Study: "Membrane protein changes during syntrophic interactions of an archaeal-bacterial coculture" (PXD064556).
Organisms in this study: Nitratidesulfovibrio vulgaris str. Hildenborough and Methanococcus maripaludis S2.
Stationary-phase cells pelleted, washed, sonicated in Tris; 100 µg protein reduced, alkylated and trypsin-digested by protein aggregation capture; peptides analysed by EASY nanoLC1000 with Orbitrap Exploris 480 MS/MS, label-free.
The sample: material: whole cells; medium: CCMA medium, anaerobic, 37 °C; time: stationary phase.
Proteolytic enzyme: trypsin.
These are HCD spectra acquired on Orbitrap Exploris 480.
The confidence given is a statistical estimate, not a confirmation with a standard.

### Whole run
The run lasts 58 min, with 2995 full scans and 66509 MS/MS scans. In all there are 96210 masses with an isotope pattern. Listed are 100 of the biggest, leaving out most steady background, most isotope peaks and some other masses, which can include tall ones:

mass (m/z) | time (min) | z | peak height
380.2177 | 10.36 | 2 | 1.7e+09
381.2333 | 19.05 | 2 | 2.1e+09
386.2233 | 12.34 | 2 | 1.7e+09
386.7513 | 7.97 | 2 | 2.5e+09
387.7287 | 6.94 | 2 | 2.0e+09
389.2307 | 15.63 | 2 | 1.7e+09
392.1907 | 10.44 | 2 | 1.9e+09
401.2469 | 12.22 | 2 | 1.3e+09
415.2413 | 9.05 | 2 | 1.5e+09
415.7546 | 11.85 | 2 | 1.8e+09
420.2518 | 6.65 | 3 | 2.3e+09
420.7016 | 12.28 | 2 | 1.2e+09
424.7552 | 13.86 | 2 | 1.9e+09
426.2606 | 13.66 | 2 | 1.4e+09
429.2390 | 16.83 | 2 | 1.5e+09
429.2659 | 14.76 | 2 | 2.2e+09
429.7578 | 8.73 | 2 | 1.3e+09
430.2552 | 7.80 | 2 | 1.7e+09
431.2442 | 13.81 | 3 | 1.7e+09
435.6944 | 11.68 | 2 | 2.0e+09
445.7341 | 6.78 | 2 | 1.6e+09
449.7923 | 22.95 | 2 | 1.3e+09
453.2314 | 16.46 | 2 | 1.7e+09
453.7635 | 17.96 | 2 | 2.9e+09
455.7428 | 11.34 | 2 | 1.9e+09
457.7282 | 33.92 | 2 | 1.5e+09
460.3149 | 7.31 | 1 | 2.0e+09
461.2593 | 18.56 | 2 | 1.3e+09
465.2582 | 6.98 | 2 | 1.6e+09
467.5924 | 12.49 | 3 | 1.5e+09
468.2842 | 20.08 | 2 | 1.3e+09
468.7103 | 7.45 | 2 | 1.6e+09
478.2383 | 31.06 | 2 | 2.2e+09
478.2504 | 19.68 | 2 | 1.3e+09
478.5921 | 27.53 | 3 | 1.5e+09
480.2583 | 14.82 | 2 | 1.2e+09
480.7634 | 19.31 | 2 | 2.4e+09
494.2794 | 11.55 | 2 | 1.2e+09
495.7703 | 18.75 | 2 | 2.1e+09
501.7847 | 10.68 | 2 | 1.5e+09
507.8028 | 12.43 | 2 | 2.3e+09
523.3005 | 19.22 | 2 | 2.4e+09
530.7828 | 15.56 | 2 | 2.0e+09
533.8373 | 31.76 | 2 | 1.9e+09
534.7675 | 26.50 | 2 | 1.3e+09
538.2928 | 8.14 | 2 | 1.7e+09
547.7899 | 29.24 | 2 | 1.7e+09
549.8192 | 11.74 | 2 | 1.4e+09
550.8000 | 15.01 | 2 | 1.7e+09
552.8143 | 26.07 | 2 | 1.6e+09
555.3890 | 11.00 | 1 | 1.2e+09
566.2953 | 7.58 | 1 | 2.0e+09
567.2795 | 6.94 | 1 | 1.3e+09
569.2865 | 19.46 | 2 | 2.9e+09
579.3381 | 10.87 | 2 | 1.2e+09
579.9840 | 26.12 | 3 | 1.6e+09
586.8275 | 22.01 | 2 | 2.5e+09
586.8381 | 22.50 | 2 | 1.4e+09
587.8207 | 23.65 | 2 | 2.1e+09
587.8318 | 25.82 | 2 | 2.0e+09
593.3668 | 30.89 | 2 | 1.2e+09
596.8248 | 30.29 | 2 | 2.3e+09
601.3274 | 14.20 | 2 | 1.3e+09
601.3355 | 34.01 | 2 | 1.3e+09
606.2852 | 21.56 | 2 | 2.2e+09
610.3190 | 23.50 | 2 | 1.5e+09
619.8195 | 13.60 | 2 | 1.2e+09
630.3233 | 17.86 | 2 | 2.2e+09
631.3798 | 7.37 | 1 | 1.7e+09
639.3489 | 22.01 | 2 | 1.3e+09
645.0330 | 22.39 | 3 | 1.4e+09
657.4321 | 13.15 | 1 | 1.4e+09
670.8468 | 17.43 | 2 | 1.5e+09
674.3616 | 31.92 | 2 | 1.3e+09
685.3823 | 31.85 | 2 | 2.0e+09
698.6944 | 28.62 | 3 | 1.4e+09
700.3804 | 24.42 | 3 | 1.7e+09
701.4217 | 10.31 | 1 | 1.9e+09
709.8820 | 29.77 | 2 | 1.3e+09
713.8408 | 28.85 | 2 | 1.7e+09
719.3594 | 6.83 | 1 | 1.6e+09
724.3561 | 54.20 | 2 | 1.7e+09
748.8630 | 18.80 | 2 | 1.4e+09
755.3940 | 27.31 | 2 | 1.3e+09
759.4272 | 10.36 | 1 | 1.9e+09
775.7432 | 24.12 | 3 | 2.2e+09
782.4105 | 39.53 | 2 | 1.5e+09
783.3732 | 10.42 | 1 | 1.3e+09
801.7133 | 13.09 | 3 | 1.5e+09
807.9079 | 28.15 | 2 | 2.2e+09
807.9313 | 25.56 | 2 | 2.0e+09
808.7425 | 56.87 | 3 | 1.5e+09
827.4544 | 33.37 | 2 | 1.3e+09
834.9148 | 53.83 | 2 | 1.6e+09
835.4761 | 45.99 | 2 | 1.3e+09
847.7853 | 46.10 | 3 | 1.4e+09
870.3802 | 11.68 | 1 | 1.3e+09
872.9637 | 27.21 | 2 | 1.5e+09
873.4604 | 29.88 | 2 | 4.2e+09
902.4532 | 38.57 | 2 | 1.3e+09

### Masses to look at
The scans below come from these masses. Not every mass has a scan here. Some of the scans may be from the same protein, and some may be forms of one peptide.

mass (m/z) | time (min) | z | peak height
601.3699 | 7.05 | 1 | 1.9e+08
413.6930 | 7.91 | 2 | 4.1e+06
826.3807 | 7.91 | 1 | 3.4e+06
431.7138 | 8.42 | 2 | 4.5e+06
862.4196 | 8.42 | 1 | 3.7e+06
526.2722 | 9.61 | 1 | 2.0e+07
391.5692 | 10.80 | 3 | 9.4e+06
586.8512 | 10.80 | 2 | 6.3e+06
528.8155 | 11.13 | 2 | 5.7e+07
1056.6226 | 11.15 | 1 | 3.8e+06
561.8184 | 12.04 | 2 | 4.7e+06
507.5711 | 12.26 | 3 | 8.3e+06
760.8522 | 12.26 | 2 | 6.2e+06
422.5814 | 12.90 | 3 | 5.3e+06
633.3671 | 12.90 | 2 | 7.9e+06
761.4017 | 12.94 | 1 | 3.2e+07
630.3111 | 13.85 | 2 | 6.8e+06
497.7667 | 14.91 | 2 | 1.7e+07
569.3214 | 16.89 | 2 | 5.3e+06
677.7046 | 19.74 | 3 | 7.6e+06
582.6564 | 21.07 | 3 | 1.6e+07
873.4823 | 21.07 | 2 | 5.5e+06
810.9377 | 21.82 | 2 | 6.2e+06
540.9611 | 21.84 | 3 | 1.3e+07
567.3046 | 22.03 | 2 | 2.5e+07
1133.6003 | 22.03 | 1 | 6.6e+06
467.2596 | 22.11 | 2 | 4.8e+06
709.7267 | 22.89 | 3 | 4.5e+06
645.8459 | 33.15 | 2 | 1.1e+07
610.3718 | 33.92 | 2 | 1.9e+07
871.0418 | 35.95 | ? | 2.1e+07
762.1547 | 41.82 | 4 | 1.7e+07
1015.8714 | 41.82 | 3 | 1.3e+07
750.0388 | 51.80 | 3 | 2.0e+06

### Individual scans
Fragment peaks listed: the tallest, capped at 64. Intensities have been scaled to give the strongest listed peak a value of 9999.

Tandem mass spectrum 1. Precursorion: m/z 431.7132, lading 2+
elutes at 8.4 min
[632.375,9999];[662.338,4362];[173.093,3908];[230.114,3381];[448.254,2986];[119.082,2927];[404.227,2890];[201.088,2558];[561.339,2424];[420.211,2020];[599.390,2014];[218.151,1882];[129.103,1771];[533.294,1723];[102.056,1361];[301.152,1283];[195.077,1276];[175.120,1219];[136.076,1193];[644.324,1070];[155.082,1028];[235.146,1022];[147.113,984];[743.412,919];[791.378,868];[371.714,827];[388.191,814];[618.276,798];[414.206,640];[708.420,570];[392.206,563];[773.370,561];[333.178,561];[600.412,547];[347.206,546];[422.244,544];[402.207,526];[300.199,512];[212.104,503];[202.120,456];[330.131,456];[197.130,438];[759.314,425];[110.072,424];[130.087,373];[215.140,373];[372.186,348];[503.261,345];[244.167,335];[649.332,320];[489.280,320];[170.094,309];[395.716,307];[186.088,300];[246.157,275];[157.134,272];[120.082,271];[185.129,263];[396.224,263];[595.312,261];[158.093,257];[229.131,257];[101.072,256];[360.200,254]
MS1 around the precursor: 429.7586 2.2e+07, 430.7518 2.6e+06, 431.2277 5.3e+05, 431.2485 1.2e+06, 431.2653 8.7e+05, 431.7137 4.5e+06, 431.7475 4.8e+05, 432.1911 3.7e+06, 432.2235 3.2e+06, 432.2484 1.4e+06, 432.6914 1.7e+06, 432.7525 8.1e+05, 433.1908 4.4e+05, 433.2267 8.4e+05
Top candidate: AEELSDAK, 99%
Protein: Valine--tRNA ligase (valS, Q72E47, Nitratidesulfovibrio vulgaris)
Peak assignments: 147.113 (y1), 218.151 (y2), 333.178 (y3), 420.211 (y4), 533.294 (y5), 662.338 (y6), 791.378 (y7), 201.088 (b2), 330.131 (b3), 129.103 (y1-H2O), 130.087 (y1-NH3), 644.324 (y6-H2O), 773.370 (y7-H2O), 173.093 (a2), 102.056 (imm(E))
Probably co-isolated: TQAITTAR (2+), giving 175.120 (y1), 230.114 (b2), 246.157 (y2), 301.152 (b3), 347.206 (y3), 448.254 (y4), 561.339 (y5), 632.375 (y6)

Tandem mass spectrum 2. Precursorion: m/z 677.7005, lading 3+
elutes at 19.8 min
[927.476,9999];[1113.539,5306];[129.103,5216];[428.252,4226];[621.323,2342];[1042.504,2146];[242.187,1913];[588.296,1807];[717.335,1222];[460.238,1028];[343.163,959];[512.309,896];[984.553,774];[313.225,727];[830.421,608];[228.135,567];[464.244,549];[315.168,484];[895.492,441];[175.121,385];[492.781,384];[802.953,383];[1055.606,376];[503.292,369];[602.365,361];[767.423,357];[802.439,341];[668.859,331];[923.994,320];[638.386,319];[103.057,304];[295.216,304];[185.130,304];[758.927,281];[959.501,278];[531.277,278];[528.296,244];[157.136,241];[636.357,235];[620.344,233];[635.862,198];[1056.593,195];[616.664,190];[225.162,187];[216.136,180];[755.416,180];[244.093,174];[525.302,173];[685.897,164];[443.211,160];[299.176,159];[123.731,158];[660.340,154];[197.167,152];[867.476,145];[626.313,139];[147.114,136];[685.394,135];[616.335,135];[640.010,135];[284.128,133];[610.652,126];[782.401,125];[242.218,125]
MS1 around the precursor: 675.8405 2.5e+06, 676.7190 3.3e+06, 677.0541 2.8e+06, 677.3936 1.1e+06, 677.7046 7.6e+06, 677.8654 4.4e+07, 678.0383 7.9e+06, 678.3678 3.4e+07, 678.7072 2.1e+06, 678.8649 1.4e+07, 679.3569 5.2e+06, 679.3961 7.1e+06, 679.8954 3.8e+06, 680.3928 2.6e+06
Top candidate: LANESFVSKAPADVVAKER, 90%
Protein: Valine--tRNA ligase (valS, Q72E47, Nitratidesulfovibrio vulgaris)
Peak assignments: 175.121 (y1), 503.292 (y4), 602.365 (y5), 984.553 (y9), 492.781 (y9(2+)), 528.296 (y10(2+)), 635.862 (y12(2+)), 685.394 (y13(2+)), 758.927 (y14(2+)), 802.439 (y15(2+)), 923.994 (y17(2+)), 959.501 (y18(2+)), 640.010 (y18(3+)), 185.130 (b2), 299.176 (b3), 830.421 (b8-H2O), 157.136 (a2), 685.897 (y13(2+) isotope)
Probably co-isolated: LKADPLEGAPMGR (2+), giving 242.187 (b2), 313.225 (b3), 428.252 (b4), 460.238 (y4), 525.302 (b5), 531.277 (y5), 588.296 (y6), 638.386 (b6), 717.335 (y7), 895.492 (b9), 927.476 (y9), 1042.504 (y10), 1113.539 (y11)

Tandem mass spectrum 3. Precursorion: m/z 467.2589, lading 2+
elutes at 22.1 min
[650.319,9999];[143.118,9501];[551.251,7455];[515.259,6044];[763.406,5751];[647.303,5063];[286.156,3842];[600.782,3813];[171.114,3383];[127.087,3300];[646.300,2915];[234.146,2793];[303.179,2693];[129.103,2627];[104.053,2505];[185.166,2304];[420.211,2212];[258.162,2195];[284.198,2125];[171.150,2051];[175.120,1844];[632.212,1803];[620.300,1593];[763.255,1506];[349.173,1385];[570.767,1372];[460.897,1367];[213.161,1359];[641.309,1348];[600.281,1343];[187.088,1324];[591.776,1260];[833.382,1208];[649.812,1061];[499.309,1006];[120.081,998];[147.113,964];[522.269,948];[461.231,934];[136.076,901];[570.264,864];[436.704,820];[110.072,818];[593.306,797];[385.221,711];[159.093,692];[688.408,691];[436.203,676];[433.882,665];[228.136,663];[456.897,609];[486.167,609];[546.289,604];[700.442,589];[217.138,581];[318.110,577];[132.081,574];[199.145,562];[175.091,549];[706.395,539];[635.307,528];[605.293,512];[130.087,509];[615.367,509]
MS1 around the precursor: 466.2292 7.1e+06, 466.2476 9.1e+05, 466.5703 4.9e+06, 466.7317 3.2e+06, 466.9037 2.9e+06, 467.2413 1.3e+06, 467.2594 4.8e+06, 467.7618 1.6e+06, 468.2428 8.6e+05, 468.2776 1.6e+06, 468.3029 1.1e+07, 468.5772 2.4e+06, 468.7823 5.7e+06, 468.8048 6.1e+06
Top candidate: GILVMADSK, 99%
Protein: tRNA-splicing ligase RtcB (rtcB, Q6LXF9, Methanococcus maripaludis)
Peak assignments: 147.113 (y1), 234.146 (y2), 349.173 (y3), 420.211 (y4), 551.251 (y5), 650.319 (y6), 763.406 (y7), 171.114 (b2), 284.198 (b3), 129.103 (y1-H2O), 130.087 (y1-NH3), 143.118 (a2), 104.053 (imm(M))

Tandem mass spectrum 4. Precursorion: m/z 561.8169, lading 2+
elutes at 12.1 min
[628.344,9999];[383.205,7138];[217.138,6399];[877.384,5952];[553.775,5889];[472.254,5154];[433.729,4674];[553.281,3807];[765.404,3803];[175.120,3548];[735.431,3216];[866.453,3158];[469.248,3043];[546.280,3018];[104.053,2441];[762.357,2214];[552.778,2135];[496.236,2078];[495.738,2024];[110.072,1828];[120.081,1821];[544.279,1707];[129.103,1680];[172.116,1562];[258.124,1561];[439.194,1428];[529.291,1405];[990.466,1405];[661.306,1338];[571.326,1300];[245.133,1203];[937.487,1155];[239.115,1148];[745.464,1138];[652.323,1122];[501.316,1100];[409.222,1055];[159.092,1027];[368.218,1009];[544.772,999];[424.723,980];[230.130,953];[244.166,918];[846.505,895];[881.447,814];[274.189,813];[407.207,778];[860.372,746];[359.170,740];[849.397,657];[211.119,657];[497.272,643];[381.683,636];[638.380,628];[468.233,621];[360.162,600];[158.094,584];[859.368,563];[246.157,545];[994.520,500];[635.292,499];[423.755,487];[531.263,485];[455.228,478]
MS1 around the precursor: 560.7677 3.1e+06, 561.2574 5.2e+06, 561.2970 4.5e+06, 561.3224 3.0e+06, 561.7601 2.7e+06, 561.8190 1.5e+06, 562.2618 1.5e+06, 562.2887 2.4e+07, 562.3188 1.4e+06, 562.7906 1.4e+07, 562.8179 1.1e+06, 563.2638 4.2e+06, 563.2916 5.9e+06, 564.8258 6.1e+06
Top candidate: KLANESFVSK, 45%; or none of these, 55%
Protein: Valine--tRNA ligase (valS, Q72E47, Nitratidesulfovibrio vulgaris), if the peptide is right
Peak assignments: 881.447 (y8), 994.520 (y9), 129.103 (y1-H2O), 120.081 (imm(F))
Probably co-isolated: MLDTDHYAR (2+), giving 175.120 (y1), 245.133 (b2), 246.157 (y2), 360.162 (b3), 409.222 (y3), 546.280 (y4), 661.306 (y5), 762.357 (y6), 877.384 (y7), 990.466 (y8)

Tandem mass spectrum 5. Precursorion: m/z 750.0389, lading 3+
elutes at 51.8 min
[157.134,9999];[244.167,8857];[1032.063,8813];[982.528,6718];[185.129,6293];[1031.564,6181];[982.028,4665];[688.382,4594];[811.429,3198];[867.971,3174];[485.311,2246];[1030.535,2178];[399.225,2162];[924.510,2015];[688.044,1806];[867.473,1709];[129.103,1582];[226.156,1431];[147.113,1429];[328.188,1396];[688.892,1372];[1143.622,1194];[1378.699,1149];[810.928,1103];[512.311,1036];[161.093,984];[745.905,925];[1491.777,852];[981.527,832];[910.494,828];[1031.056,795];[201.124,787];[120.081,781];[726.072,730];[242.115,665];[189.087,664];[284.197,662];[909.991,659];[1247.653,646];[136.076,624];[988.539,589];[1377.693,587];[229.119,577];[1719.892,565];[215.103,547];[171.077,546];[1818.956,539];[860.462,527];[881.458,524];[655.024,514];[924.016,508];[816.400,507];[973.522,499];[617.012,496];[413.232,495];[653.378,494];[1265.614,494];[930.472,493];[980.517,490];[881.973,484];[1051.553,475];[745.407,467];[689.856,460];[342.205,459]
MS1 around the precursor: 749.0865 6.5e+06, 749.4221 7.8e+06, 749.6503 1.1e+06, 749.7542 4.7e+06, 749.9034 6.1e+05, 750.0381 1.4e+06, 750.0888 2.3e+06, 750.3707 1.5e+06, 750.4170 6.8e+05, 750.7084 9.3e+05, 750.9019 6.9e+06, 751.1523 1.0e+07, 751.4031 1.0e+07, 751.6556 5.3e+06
Top candidate: TSAEDLEMDIIYDVAHNIAK, 90%
Protein: tRNA-splicing ligase RtcB (rtcB, Q6LXF9, Methanococcus maripaludis)
Peak assignments: 147.113 (y1), 653.378 (y6), 867.473 (y8), 1030.535 (y9), 1143.622 (y10), 930.472 (y16(2+)), 189.087 (b2), 129.103 (y1-H2O), 201.124 (y2-NH3), 171.077 (b2-H2O), 242.115 (b3-H2O), 161.093 (a2), 136.076 (imm(Y))
Probably co-isolated: AIVDLIMDKTRELFDAGLPK (3+), giving 185.129 (b2), 244.167 (y2), 284.197 (b3), 399.225 (b4), 485.311 (y5), 512.311 (b5)

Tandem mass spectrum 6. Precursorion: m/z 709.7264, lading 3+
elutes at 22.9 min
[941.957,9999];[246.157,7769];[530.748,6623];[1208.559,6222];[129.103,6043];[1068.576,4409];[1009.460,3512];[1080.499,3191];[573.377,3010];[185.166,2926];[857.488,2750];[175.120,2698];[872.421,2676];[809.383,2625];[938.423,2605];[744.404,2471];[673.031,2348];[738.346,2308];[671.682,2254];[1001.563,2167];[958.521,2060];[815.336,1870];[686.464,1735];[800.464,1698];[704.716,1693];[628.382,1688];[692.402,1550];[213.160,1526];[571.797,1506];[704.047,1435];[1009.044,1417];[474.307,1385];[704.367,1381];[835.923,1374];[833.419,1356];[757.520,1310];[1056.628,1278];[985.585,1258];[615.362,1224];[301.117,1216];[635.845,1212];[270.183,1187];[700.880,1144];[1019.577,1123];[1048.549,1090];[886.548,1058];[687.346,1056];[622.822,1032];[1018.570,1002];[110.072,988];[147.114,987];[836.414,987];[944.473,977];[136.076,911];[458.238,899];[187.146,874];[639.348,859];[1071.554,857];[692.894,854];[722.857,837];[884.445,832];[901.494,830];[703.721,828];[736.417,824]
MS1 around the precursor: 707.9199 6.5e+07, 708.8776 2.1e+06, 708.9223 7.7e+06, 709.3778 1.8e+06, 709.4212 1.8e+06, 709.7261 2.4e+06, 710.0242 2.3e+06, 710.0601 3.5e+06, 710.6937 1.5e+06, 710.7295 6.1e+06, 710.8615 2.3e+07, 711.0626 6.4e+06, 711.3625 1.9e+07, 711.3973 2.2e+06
Top candidate: ARAEELSDAKAKLEALQQR, 90%
Protein: Valine--tRNA ligase (valS, Q72E47, Nitratidesulfovibrio vulgaris)
Peak assignments: 175.120 (y1), 615.362 (y5), 744.404 (y6), 857.488 (y7), 985.585 (y8), 1056.628 (y9), 628.382 (y11(2+)), 872.421 (b8), 1071.554 (b10), 571.797 (b11(2+)), 635.845 (b12(2+)), 703.721 (parent-H2O(3+)), 704.047 (parent-NH3(3+))

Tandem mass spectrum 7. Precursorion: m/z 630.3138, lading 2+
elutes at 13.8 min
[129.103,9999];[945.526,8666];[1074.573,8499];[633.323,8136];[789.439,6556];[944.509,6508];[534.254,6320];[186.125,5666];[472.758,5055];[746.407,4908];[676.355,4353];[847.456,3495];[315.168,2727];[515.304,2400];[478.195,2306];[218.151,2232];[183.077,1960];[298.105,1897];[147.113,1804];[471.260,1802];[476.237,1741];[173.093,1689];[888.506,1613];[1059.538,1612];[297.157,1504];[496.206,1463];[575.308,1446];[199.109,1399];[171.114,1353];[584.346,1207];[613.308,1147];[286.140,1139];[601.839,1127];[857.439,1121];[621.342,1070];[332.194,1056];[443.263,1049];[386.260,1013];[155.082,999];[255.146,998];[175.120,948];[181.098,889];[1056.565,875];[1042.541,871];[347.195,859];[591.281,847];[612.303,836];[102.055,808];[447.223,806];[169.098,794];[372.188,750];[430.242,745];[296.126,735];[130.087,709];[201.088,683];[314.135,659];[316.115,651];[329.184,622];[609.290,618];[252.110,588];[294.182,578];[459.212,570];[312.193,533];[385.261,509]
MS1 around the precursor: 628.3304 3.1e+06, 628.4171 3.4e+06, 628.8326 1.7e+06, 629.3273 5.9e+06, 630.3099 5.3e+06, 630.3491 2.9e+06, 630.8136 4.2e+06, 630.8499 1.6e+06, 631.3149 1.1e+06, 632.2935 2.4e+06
Top candidate: EADPTLVSDNAK, 99%
Protein: tRNA-splicing ligase RtcB (rtcB, Q6LXF9, Methanococcus maripaludis)
Peak assignments: 147.113 (y1), 218.151 (y2), 332.194 (y3), 447.223 (y4), 534.254 (y5), 633.323 (y6), 746.407 (y7), 847.456 (y8), 944.509 (y9), 472.758 (y9(2+)), 1059.538 (y10), 201.088 (b2), 316.115 (b3), 129.103 (y1-H2O), 130.087 (y1-NH3), 315.168 (y3-NH3), 183.077 (b2-H2O), 298.105 (b3-H2O), 496.206 (b5-H2O), 609.290 (b6-H2O), 102.055 (a1), 173.093 (a2), 294.182 (int(PTL-H2O)), 296.126 (int(DPT-H2O)), 312.193 (int(PTL)), 314.135 (int(DPT))

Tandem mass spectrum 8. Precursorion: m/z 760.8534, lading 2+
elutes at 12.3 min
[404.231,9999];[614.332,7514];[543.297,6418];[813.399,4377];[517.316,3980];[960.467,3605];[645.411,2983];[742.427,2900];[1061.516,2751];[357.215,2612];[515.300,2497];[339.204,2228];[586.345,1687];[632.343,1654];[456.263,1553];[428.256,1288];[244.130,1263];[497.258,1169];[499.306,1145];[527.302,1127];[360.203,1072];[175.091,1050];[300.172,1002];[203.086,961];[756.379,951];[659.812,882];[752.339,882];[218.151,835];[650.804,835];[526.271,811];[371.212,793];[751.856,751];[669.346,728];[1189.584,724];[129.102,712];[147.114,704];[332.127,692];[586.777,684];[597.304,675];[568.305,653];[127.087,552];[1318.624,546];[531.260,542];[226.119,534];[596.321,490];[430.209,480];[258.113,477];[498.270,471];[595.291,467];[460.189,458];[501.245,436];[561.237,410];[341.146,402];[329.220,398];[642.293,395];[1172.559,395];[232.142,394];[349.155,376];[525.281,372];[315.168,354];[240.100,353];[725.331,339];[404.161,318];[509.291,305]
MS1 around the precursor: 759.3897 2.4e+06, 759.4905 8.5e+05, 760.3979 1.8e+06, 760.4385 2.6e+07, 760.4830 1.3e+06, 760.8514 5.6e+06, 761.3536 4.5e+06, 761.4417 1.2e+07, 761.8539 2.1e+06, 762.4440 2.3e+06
Top candidate: AMEQTFGSTAHGAGR, 99%
Protein: tRNA-splicing ligase RtcB (rtcB, Q6LXF9, Methanococcus maripaludis)
Peak assignments: 232.142 (y2), 360.203 (y4), 497.258 (y5), 568.305 (y6), 669.346 (y7), 756.379 (y8), 813.399 (y9), 960.467 (y10), 1061.516 (y11), 531.260 (y11(2+)), 1189.584 (y12), 595.291 (y12(2+)), 1318.624 (y13), 659.812 (y13(2+)), 725.331 (y14(2+)), 203.086 (b2), 332.127 (b3), 460.189 (b4), 561.237 (b5), 1172.559 (y12-NH3), 586.777 (y12-NH3(2+)), 650.804 (y13-H2O(2+)), 175.091 (a2), 751.856 (parent-H2O(2+)), 752.339 (parent-NH3(2+))

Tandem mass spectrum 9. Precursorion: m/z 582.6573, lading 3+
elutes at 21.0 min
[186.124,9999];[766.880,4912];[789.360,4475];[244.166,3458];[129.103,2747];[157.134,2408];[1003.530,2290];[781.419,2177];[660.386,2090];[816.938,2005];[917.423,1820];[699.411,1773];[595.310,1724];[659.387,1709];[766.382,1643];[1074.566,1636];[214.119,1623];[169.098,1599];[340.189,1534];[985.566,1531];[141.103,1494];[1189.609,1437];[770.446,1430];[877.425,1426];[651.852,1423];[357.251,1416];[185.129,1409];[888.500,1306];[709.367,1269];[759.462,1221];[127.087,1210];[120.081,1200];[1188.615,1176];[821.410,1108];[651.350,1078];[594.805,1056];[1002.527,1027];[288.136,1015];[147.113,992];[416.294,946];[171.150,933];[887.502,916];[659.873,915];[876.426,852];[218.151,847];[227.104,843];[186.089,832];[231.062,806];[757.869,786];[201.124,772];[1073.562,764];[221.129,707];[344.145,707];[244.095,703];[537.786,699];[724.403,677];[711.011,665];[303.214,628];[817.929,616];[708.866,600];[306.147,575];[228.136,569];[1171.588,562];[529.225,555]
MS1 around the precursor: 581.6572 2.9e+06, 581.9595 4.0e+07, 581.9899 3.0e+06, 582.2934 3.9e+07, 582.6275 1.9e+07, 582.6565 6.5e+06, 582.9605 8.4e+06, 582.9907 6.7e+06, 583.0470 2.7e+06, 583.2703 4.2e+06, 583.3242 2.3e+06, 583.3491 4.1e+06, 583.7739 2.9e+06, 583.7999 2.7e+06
Compared with scan 2, this peptide measures about 285.13 Da lighter. Recurring here: that scan's b2. Moved by the same mass, divided by the ion's charge: scan 2's y9 to 699.411 (y7 here), y15(2+) to 659.873 (y13(2+) here), y17(2+) to 781.419 (y15(2+) here), y18(2+) to 816.938 (y16(2+) here).
Top candidate: LANESFVSKAPADVVAK, 99%
Protein: Valine--tRNA ligase (valS, Q72E47, Nitratidesulfovibrio vulgaris)
Peak assignments: 147.113 (y1), 218.151 (y2), 416.294 (y4), 699.411 (y7), 770.446 (y8), 985.566 (y10), 659.873 (y13(2+)), 724.403 (y14(2+)), 781.419 (y15(2+)), 816.938 (y16(2+)), 185.129 (b2), 129.103 (y1-H2O), 201.124 (y2-NH3), 157.134 (a2), 120.081 (imm(F))
Probably co-isolated: NVDDLNADEVNEIRK (3+), giving 214.119 (b2), 303.214 (y2), 659.387 (y5), 887.502 (y7), 1002.527 (y8), 1073.562 (y9)

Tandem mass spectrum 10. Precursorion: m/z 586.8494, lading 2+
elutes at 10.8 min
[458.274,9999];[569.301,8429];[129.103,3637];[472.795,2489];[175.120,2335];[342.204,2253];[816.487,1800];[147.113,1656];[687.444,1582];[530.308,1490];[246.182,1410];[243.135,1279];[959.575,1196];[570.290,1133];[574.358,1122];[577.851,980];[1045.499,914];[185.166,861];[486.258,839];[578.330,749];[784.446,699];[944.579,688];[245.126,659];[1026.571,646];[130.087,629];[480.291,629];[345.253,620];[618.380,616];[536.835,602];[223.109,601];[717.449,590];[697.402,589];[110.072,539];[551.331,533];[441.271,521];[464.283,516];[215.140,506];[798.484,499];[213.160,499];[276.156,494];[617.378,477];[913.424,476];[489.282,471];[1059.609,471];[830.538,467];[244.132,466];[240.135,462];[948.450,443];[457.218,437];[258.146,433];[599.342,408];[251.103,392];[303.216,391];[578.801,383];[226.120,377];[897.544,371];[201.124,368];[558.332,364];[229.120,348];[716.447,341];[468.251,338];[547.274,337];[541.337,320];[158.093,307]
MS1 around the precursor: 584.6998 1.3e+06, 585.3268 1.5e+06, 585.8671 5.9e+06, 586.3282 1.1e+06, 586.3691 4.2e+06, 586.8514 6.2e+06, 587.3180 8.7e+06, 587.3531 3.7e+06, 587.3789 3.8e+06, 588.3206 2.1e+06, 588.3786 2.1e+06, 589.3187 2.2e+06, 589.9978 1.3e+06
Top candidate: LDKELGKIEK, 99%
Protein: Valine--tRNA ligase (valS, Q72E47, Nitratidesulfovibrio vulgaris)
Peak assignments: 147.113 (y1), 276.156 (y2), 574.358 (y5), 687.444 (y6), 816.487 (y7), 944.579 (y8), 472.795 (y8(2+)), 1059.609 (y9), 530.308 (y9(2+)), 229.120 (b2), 486.258 (b4), 599.342 (b5), 897.544 (b8), 129.103 (y1-H2O), 130.087 (y1-NH3), 258.146 (y2-H2O), 464.283 (y8-NH3(2+)), 468.251 (b4-H2O), 201.124 (a2), 577.851 (parent-H2O(2+))
Probably co-isolated: VIELVKGEKR (2+), giving 175.120 (y1), 213.160 (b2), 303.216 (y2), 342.204 (b3), 489.282 (y4), 617.378 (y5), 716.447 (y6)

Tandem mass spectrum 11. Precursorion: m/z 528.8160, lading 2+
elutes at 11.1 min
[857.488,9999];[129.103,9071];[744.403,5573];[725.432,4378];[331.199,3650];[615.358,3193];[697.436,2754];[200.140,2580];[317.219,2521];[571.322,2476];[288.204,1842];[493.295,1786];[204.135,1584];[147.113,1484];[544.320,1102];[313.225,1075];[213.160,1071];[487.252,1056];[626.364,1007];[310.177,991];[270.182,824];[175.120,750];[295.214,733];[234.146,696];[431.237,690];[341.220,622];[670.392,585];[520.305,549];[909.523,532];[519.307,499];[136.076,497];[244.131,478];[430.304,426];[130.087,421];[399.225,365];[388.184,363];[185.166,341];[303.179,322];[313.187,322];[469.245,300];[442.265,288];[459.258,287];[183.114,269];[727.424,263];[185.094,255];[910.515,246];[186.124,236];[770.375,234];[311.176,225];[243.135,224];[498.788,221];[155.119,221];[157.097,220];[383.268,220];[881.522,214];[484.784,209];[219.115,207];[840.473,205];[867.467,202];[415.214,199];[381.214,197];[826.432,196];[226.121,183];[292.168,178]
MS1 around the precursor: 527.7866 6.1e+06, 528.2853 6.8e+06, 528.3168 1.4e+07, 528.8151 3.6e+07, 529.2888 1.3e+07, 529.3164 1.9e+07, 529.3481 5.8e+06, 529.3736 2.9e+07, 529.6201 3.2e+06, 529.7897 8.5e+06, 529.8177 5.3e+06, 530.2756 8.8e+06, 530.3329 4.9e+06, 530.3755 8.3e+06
Against scan 6, this peptide measures about 1070.54 Da lighter. Shared peaks include that scan's y1, y5, y6 and y7.
Top candidate: AKLEALQQR, 99%
Protein: Valine--tRNA ligase (valS, Q72E47, Nitratidesulfovibrio vulgaris)
Peak assignments: 175.120 (y1), 303.179 (y2), 431.237 (y3), 544.320 (y4), 615.358 (y5), 744.403 (y6), 857.488 (y7), 493.295 (y8(2+)), 200.140 (b2), 313.225 (b3), 442.265 (b4), 484.784 (y8-NH3(2+)), 183.114 (b2-NH3), 295.214 (b3-H2O), 520.305 (parent-NH3(2+)), 313.187 (int(ALQ))
Probably co-isolated: SGDKVPADLR (2+), giving 288.204 (y2), 388.184 (b4), 487.252 (b5), 571.322 (y5), 670.392 (y6), 770.375 (b8)

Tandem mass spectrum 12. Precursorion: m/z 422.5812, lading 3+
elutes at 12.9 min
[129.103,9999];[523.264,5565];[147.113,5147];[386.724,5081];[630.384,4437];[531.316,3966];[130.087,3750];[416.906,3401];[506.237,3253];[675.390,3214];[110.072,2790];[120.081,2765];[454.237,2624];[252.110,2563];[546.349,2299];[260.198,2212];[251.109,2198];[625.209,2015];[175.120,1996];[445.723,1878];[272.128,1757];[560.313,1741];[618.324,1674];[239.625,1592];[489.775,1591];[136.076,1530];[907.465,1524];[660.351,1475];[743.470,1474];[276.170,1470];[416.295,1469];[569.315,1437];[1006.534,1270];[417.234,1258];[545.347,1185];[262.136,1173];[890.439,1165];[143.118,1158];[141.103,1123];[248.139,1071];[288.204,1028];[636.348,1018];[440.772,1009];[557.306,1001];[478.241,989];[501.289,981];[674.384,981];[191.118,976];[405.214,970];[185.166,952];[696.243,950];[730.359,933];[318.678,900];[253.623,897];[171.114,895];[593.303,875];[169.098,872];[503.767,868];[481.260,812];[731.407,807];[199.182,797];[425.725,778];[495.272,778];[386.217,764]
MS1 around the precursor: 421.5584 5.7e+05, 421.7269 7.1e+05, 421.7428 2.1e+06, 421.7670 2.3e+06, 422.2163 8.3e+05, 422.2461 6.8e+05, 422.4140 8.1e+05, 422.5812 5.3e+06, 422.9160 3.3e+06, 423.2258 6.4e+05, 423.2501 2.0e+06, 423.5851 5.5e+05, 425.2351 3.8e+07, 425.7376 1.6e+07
Top candidate: KEQHLVDGVLK, 99%
Protein: tRNA-splicing ligase RtcB (rtcB, Q6LXF9, Methanococcus maripaludis)
Peak assignments: 147.113 (y1), 260.198 (y2), 531.316 (y5), 630.384 (y6), 743.470 (y7), 440.772 (y8(2+)), 569.315 (y10(2+)), 523.264 (b4), 262.136 (b4(2+)), 636.348 (b5), 318.678 (b5(2+)), 425.725 (b7(2+)), 907.465 (b8), 454.237 (b8(2+)), 1006.534 (b9), 503.767 (b9(2+)), 560.313 (b10(2+)), 129.103 (y1-H2O), 130.087 (y1-NH3), 506.237 (b4-NH3), 253.623 (b4-NH3(2+)), 890.439 (b8-NH3), 445.723 (b8-NH3(2+)), 495.272 (a4), 416.906 (parent-NH3(3+)), 272.128 (int(VDG)), 110.072 (imm(H))

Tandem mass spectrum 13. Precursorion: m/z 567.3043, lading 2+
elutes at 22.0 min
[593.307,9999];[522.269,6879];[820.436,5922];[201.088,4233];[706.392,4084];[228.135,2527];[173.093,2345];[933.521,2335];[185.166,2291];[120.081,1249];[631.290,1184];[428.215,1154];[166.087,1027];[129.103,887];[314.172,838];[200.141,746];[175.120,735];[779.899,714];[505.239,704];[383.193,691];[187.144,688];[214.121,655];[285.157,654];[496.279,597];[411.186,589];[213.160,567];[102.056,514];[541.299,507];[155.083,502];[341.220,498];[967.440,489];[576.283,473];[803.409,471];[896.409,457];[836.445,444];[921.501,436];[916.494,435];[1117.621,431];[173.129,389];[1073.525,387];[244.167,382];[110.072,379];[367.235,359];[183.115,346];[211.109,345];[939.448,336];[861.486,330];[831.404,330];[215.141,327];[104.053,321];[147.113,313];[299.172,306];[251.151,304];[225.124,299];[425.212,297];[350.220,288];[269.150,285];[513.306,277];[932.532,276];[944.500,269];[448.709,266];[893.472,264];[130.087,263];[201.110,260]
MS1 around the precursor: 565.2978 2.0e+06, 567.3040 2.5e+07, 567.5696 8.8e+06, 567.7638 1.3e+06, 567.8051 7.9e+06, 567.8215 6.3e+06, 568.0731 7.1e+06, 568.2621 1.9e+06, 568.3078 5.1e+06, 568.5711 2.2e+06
Top candidate: AELNIAPSYR, 99%
Protein: Valine--tRNA ligase (valS, Q72E47, Nitratidesulfovibrio vulgaris)
Peak assignments: 175.120 (y1), 425.212 (y3), 522.269 (y4), 593.307 (y5), 706.392 (y6), 820.436 (y7), 933.521 (y8), 201.088 (b2), 314.172 (b3), 428.215 (b4), 541.299 (b5), 505.239 (y4-NH3), 576.283 (y5-NH3), 803.409 (y7-NH3), 916.494 (y8-NH3), 411.186 (b4-NH3), 173.093 (a2), 513.306 (a5), 200.141 (int(LN-CO)), 228.135 (int(LN)), 299.172 (int(NIA)), 341.220 (int(LNI)), 102.056 (imm(E))

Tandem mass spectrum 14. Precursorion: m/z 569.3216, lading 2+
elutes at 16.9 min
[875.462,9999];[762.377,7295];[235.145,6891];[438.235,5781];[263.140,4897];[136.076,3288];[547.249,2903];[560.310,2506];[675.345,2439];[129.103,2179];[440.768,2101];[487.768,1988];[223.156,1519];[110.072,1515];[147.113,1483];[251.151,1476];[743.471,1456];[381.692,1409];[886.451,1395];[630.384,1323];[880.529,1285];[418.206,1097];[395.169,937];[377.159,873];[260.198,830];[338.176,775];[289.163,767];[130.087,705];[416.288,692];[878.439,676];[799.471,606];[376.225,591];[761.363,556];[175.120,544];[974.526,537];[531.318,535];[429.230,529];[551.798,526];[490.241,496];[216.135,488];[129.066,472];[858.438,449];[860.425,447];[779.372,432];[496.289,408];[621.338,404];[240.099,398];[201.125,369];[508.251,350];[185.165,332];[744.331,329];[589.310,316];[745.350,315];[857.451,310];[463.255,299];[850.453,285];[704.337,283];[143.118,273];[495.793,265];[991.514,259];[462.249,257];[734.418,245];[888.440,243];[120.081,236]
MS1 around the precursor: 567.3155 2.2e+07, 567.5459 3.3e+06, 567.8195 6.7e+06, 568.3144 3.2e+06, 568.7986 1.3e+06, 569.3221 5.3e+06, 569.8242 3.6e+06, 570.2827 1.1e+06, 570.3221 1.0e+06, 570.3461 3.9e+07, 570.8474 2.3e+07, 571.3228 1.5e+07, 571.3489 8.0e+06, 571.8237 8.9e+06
Compared with scan 12, this peptide measures about 128.09 Da lighter. The peaks in common include scan 12's y1, y2, y5, y6, y7 and y8(2+). Moved by the same mass: scan 12's b4 to 395.169 (b3 here), b5 to 508.251 (b4 here), b8 to 779.372 (b7 here), b9 to 878.439 (b8 here).
Top candidate: EQHLVDGVLK, 99%
Protein: tRNA-splicing ligase RtcB (rtcB, Q6LXF9, Methanococcus maripaludis)
Peak assignments: 147.113 (y1), 260.198 (y2), 416.288 (y4), 531.318 (y5), 630.384 (y6), 743.471 (y7), 880.529 (y8), 440.768 (y8(2+)), 395.169 (b3), 508.251 (b4), 779.372 (b7), 878.439 (b8), 129.103 (y1-H2O), 130.087 (y1-NH3), 495.793 (y9-H2O(2+)), 496.289 (y9-NH3(2+)), 240.099 (b2-H2O), 377.159 (b3-H2O), 490.241 (b4-H2O), 589.310 (b5-H2O), 704.337 (b6-H2O), 761.363 (b7-H2O), 860.425 (b8-H2O), 560.310 (parent-H2O(2+)), 110.072 (imm(H))

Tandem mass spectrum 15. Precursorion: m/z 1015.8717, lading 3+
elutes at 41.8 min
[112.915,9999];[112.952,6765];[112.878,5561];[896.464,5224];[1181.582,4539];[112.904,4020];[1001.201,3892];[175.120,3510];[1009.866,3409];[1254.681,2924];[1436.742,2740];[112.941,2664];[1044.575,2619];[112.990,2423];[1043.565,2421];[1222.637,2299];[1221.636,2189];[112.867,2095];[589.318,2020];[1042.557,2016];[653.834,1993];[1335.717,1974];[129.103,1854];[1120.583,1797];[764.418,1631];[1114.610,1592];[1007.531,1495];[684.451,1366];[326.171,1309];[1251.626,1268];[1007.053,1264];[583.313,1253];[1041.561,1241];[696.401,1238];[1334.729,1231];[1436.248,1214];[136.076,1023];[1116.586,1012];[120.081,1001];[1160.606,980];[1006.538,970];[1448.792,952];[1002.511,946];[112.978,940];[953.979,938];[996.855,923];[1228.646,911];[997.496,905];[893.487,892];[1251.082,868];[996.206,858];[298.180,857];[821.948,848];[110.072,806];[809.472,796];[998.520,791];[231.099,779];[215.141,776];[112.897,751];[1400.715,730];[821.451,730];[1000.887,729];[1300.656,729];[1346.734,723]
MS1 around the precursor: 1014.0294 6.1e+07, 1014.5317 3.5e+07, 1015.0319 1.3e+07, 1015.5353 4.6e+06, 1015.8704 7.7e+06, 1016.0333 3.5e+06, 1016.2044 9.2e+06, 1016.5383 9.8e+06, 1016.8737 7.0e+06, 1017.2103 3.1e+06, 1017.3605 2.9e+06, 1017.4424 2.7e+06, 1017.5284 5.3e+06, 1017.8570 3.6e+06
Top candidate: LTTLVRPASAEDAATLEEGREMLMTLAR, 90%
Protein: Valine--tRNA ligase (valS, Q72E47, Nitratidesulfovibrio vulgaris)
Peak assignments: 175.120 (y1), 589.318 (y10(2+)), 653.834 (y11(2+)), 896.464 (y16(2+)), 953.979 (y17(2+)), 1181.582 (y22(2+)), 215.141 (b2), 684.451 (b6), 1254.681 (b12), 1041.561 (b20(2+)), 1400.715 (b26(2+)), 1436.248 (b27(2+)), 1160.606 (y10-NH3), 1300.656 (y24-NH3(2+)), 298.180 (b3-H2O), 1009.866 (parent-H2O(3+)), 1436.742 (b27(2+) isotope)

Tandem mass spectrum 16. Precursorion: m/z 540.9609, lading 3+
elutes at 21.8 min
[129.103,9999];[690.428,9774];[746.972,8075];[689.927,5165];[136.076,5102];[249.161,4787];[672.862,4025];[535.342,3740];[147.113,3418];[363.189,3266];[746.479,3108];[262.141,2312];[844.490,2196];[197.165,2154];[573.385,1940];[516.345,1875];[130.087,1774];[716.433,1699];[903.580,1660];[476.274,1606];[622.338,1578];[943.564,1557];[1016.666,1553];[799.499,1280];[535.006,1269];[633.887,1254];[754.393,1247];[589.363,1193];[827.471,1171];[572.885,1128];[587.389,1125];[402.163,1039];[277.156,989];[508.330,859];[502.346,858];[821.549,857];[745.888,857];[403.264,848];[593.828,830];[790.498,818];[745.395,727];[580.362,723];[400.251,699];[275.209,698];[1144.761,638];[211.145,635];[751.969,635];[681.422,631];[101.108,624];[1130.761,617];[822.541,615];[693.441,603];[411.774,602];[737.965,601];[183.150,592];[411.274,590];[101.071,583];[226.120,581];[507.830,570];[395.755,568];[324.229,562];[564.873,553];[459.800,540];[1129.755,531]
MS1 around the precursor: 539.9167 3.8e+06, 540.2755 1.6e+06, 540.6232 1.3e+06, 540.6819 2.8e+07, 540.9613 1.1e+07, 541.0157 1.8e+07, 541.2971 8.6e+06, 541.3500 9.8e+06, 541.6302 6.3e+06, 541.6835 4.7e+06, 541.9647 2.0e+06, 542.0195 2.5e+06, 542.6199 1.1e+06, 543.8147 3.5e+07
Top candidate: LYTGNEVQEALQKK, 99%
Protein: tRNA-splicing ligase RtcB (rtcB, Q6LXF9, Methanococcus maripaludis)
Peak assignments: 147.113 (y1), 275.209 (y2), 403.264 (y3), 587.389 (y5), 716.433 (y6), 844.490 (y7), 943.564 (y8), 593.828 (y10(2+)), 622.338 (y11(2+)), 672.862 (y12(2+)), 754.393 (y13(2+)), 277.156 (b2), 129.103 (y1-H2O), 130.087 (y1-NH3), 827.471 (y7-NH3), 745.395 (y13-H2O(2+)), 249.161 (a2), 402.163 (int(TGNE)), 101.071 (imm(Q)), 101.108 (imm(K)), 136.076 (imm(Y))
Probably co-isolated: KILNRPVPIIITDK (3+), giving 262.141 (y2), 363.189 (y3), 476.274 (y4), 799.499 (y7), 1144.761 (b10)

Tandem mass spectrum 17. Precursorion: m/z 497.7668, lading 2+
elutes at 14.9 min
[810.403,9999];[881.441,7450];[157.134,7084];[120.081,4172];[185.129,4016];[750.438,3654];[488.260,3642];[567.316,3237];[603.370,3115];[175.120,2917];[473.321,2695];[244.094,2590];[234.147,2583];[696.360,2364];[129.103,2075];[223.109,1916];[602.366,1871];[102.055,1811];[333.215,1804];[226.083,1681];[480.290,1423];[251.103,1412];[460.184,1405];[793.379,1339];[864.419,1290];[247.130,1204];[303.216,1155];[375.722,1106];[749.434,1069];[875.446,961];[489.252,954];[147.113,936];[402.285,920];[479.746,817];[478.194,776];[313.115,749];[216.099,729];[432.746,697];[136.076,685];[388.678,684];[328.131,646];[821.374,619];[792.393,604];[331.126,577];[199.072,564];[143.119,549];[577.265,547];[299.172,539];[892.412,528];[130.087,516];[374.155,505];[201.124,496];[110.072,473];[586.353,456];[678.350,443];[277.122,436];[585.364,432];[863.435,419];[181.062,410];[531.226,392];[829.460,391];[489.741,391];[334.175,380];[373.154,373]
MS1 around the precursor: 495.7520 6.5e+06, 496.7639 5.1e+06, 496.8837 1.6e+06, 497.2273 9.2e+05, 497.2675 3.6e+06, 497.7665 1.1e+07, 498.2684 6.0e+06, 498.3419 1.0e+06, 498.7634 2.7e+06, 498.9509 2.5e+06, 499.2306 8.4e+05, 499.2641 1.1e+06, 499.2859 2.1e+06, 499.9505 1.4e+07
Top candidate: LANESFVSK, 99%
Protein: Valine--tRNA ligase (valS, Q72E47, Nitratidesulfovibrio vulgaris)
Peak assignments: 147.113 (y1), 234.147 (y2), 333.215 (y3), 567.316 (y5), 696.360 (y6), 810.403 (y7), 881.441 (y8), 185.129 (b2), 299.172 (b3), 129.103 (y1-H2O), 130.087 (y1-NH3), 678.350 (y6-H2O), 792.393 (y7-H2O), 793.379 (y7-NH3), 863.435 (y8-H2O), 864.419 (y8-NH3), 157.134 (a2), 489.252 (parent-NH3(2+)), 216.099 (int(NE-CO)), 226.083 (int(NE-H2O)), 244.094 (int(NE)), 313.115 (int(NES-H2O)), 331.126 (int(NES)), 334.175 (int(SFV)), 478.194 (int(NESF)), 102.055 (imm(E)), 120.081 (imm(F))

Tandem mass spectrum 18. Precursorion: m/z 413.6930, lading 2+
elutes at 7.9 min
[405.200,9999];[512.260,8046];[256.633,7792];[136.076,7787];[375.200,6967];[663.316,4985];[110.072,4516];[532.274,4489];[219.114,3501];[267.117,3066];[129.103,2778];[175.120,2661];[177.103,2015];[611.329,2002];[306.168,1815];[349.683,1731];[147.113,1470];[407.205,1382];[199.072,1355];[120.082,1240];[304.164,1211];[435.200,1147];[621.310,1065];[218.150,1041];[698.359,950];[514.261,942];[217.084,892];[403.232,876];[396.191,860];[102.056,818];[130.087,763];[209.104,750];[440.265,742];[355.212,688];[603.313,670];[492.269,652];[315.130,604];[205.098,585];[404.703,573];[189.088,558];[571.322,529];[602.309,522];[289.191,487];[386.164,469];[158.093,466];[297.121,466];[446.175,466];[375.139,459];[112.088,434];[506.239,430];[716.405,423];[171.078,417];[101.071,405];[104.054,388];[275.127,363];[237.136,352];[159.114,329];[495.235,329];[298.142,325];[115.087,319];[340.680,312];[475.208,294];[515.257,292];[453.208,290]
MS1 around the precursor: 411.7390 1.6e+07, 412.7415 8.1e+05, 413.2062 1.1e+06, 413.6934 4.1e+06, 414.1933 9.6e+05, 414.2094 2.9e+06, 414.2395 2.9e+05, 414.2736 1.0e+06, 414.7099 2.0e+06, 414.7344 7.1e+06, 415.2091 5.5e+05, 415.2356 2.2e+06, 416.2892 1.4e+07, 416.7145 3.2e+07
Top candidate: YMENAAK, 99%
Protein: tRNA-splicing ligase RtcB (rtcB, Q6LXF9, Methanococcus maripaludis)
Peak assignments: 147.113 (y1), 218.150 (y2), 289.191 (y3), 403.232 (y4), 532.274 (y5), 663.316 (y6), 129.103 (y1-H2O), 130.087 (y1-NH3), 514.261 (y5-H2O), 267.117 (a2), 297.121 (int(ENA-H2O)), 315.130 (int(ENA)), 446.175 (int(MENA)), 102.056 (imm(E)), 104.054 (imm(M)), 136.076 (imm(Y))

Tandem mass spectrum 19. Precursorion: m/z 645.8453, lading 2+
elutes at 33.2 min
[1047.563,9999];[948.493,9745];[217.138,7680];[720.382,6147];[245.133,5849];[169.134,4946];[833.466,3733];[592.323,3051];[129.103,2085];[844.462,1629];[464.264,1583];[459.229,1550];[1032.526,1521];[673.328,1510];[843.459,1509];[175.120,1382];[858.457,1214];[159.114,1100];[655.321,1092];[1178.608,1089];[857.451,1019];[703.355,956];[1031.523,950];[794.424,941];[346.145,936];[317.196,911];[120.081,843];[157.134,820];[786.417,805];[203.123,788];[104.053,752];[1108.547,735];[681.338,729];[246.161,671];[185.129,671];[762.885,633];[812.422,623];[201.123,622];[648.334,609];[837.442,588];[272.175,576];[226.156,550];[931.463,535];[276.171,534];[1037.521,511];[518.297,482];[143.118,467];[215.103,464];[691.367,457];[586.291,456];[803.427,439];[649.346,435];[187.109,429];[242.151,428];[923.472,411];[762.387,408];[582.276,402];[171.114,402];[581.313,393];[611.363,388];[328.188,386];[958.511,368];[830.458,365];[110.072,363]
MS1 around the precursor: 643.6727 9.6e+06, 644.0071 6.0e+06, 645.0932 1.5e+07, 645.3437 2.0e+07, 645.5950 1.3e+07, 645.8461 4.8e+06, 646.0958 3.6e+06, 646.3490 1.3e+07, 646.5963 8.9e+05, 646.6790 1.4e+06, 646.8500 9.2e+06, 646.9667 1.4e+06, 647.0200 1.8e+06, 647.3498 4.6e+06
Top candidate: unassigned
Part of the spectrum fits: SRAEAASIAVVTDFKGMPVEELTR (4+), giving 175.120 (y1), 518.297 (y4), 586.291 (b6), 673.328 (b7), 843.459 (y7), 857.451 (b9), 1031.523 (y9)

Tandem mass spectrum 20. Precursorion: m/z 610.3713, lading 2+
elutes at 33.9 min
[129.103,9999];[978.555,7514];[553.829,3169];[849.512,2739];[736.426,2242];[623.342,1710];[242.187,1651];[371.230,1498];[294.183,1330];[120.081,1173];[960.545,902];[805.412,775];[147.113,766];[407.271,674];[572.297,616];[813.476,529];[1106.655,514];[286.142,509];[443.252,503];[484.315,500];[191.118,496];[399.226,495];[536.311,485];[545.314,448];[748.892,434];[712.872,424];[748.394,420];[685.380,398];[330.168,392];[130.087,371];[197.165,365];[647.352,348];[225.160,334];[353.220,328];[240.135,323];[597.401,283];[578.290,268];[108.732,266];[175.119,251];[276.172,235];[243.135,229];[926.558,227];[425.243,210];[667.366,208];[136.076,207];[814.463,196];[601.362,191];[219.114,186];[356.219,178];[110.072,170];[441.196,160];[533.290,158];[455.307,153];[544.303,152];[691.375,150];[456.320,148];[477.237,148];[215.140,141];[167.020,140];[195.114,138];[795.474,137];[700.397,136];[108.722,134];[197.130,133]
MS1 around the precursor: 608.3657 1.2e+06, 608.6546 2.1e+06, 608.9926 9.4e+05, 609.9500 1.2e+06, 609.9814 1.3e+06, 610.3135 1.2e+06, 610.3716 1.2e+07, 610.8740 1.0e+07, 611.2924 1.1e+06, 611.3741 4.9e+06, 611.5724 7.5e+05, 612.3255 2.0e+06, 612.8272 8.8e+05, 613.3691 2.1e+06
Top candidate: LKELLSEIFK, 99%
Protein: tRNA-splicing ligase RtcB (rtcB, Q6LXF9, Methanococcus maripaludis)
Peak assignments: 147.113 (y1), 294.183 (y2), 407.271 (y3), 536.311 (y4), 623.342 (y5), 736.426 (y6), 849.512 (y7), 978.555 (y8), 1106.655 (y9), 553.829 (y9(2+)), 242.187 (b2), 371.230 (b3), 484.315 (b4), 597.401 (b5), 813.476 (b7), 926.558 (b8), 129.103 (y1-H2O), 130.087 (y1-NH3), 276.172 (y2-H2O), 960.545 (y8-H2O), 545.314 (y9-NH3(2+)), 225.160 (b2-NH3), 353.220 (b3-H2O), 456.320 (a4), 601.362 (parent-H2O(2+)), 215.140 (int(EL-CO)), 243.135 (int(EL)), 330.168 (int(LSE)), 356.219 (int(ELL)), 443.252 (int(ELLS)), 477.237 (int(SEIF)), 120.081 (imm(F))

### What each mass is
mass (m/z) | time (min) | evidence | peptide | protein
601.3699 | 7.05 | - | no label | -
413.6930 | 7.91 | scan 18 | YMENAAK | rtcB
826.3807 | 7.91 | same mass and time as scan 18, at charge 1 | YMENAAK | rtcB
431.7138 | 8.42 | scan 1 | AEELSDAK | valS
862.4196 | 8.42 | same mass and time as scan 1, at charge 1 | AEELSDAK | valS
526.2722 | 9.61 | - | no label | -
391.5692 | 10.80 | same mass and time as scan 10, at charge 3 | LDKELGKIEK | valS
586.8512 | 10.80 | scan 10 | LDKELGKIEK | valS
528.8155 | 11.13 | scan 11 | AKLEALQQR | valS
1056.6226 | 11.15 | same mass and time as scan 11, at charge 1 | AKLEALQQR | valS
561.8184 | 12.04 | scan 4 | KLANESFVSK (only a guess) | valS, if the peptide is right
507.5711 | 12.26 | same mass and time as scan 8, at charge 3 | AMEQTFGSTAHGAGR | rtcB
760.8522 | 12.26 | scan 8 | AMEQTFGSTAHGAGR | rtcB
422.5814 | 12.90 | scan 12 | KEQHLVDGVLK | rtcB
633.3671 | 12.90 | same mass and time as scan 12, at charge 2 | KEQHLVDGVLK | rtcB
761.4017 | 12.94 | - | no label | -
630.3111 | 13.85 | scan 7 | EADPTLVSDNAK | rtcB
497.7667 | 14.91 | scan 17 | LANESFVSK | valS
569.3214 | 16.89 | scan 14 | EQHLVDGVLK | rtcB
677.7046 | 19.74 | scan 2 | LANESFVSKAPADVVAKER | valS
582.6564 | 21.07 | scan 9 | LANESFVSKAPADVVAK | valS
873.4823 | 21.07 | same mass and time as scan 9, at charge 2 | LANESFVSKAPADVVAK | valS
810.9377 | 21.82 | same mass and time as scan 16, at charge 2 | LYTGNEVQEALQKK | rtcB
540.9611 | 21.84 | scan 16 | LYTGNEVQEALQKK | rtcB
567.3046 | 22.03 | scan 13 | AELNIAPSYR | valS
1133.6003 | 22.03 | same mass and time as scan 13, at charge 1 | AELNIAPSYR | valS
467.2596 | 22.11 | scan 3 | GILVMADSK | rtcB
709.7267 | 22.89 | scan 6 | ARAEELSDAKAKLEALQQR | valS
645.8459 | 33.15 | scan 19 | no label | -
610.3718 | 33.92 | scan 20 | LKELLSEIFK | rtcB
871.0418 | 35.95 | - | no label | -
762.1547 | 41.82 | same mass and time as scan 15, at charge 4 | LTTLVRPASAEDAATLEEGREMLMTLAR | valS
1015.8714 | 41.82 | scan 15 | LTTLVRPASAEDAATLEEGREMLMTLAR | valS
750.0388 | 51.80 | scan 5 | TSAEDLEMDIIYDVAHNIAK | rtcB

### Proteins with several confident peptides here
- Scans 1, 2, 6, 9, 10, 11, 13, 15 and 17: 9 peptides of Valine--tRNA ligase (valS, Q72E47, Nitratidesulfovibrio vulgaris). These scans cover residues 742-779, 822-831 and 840-877 of its 884 residues. Scan 4 may belong here too.
- Scans 3, 5, 7, 8, 12, 14, 16, 18 and 20: 9 peptides of tRNA-splicing ligase RtcB (rtcB, Q6LXF9, Methanococcus maripaludis). These scans cover residues 116-125, 177-188, 251-257, 313-343, 393-407 and 417-439 of its 480 residues.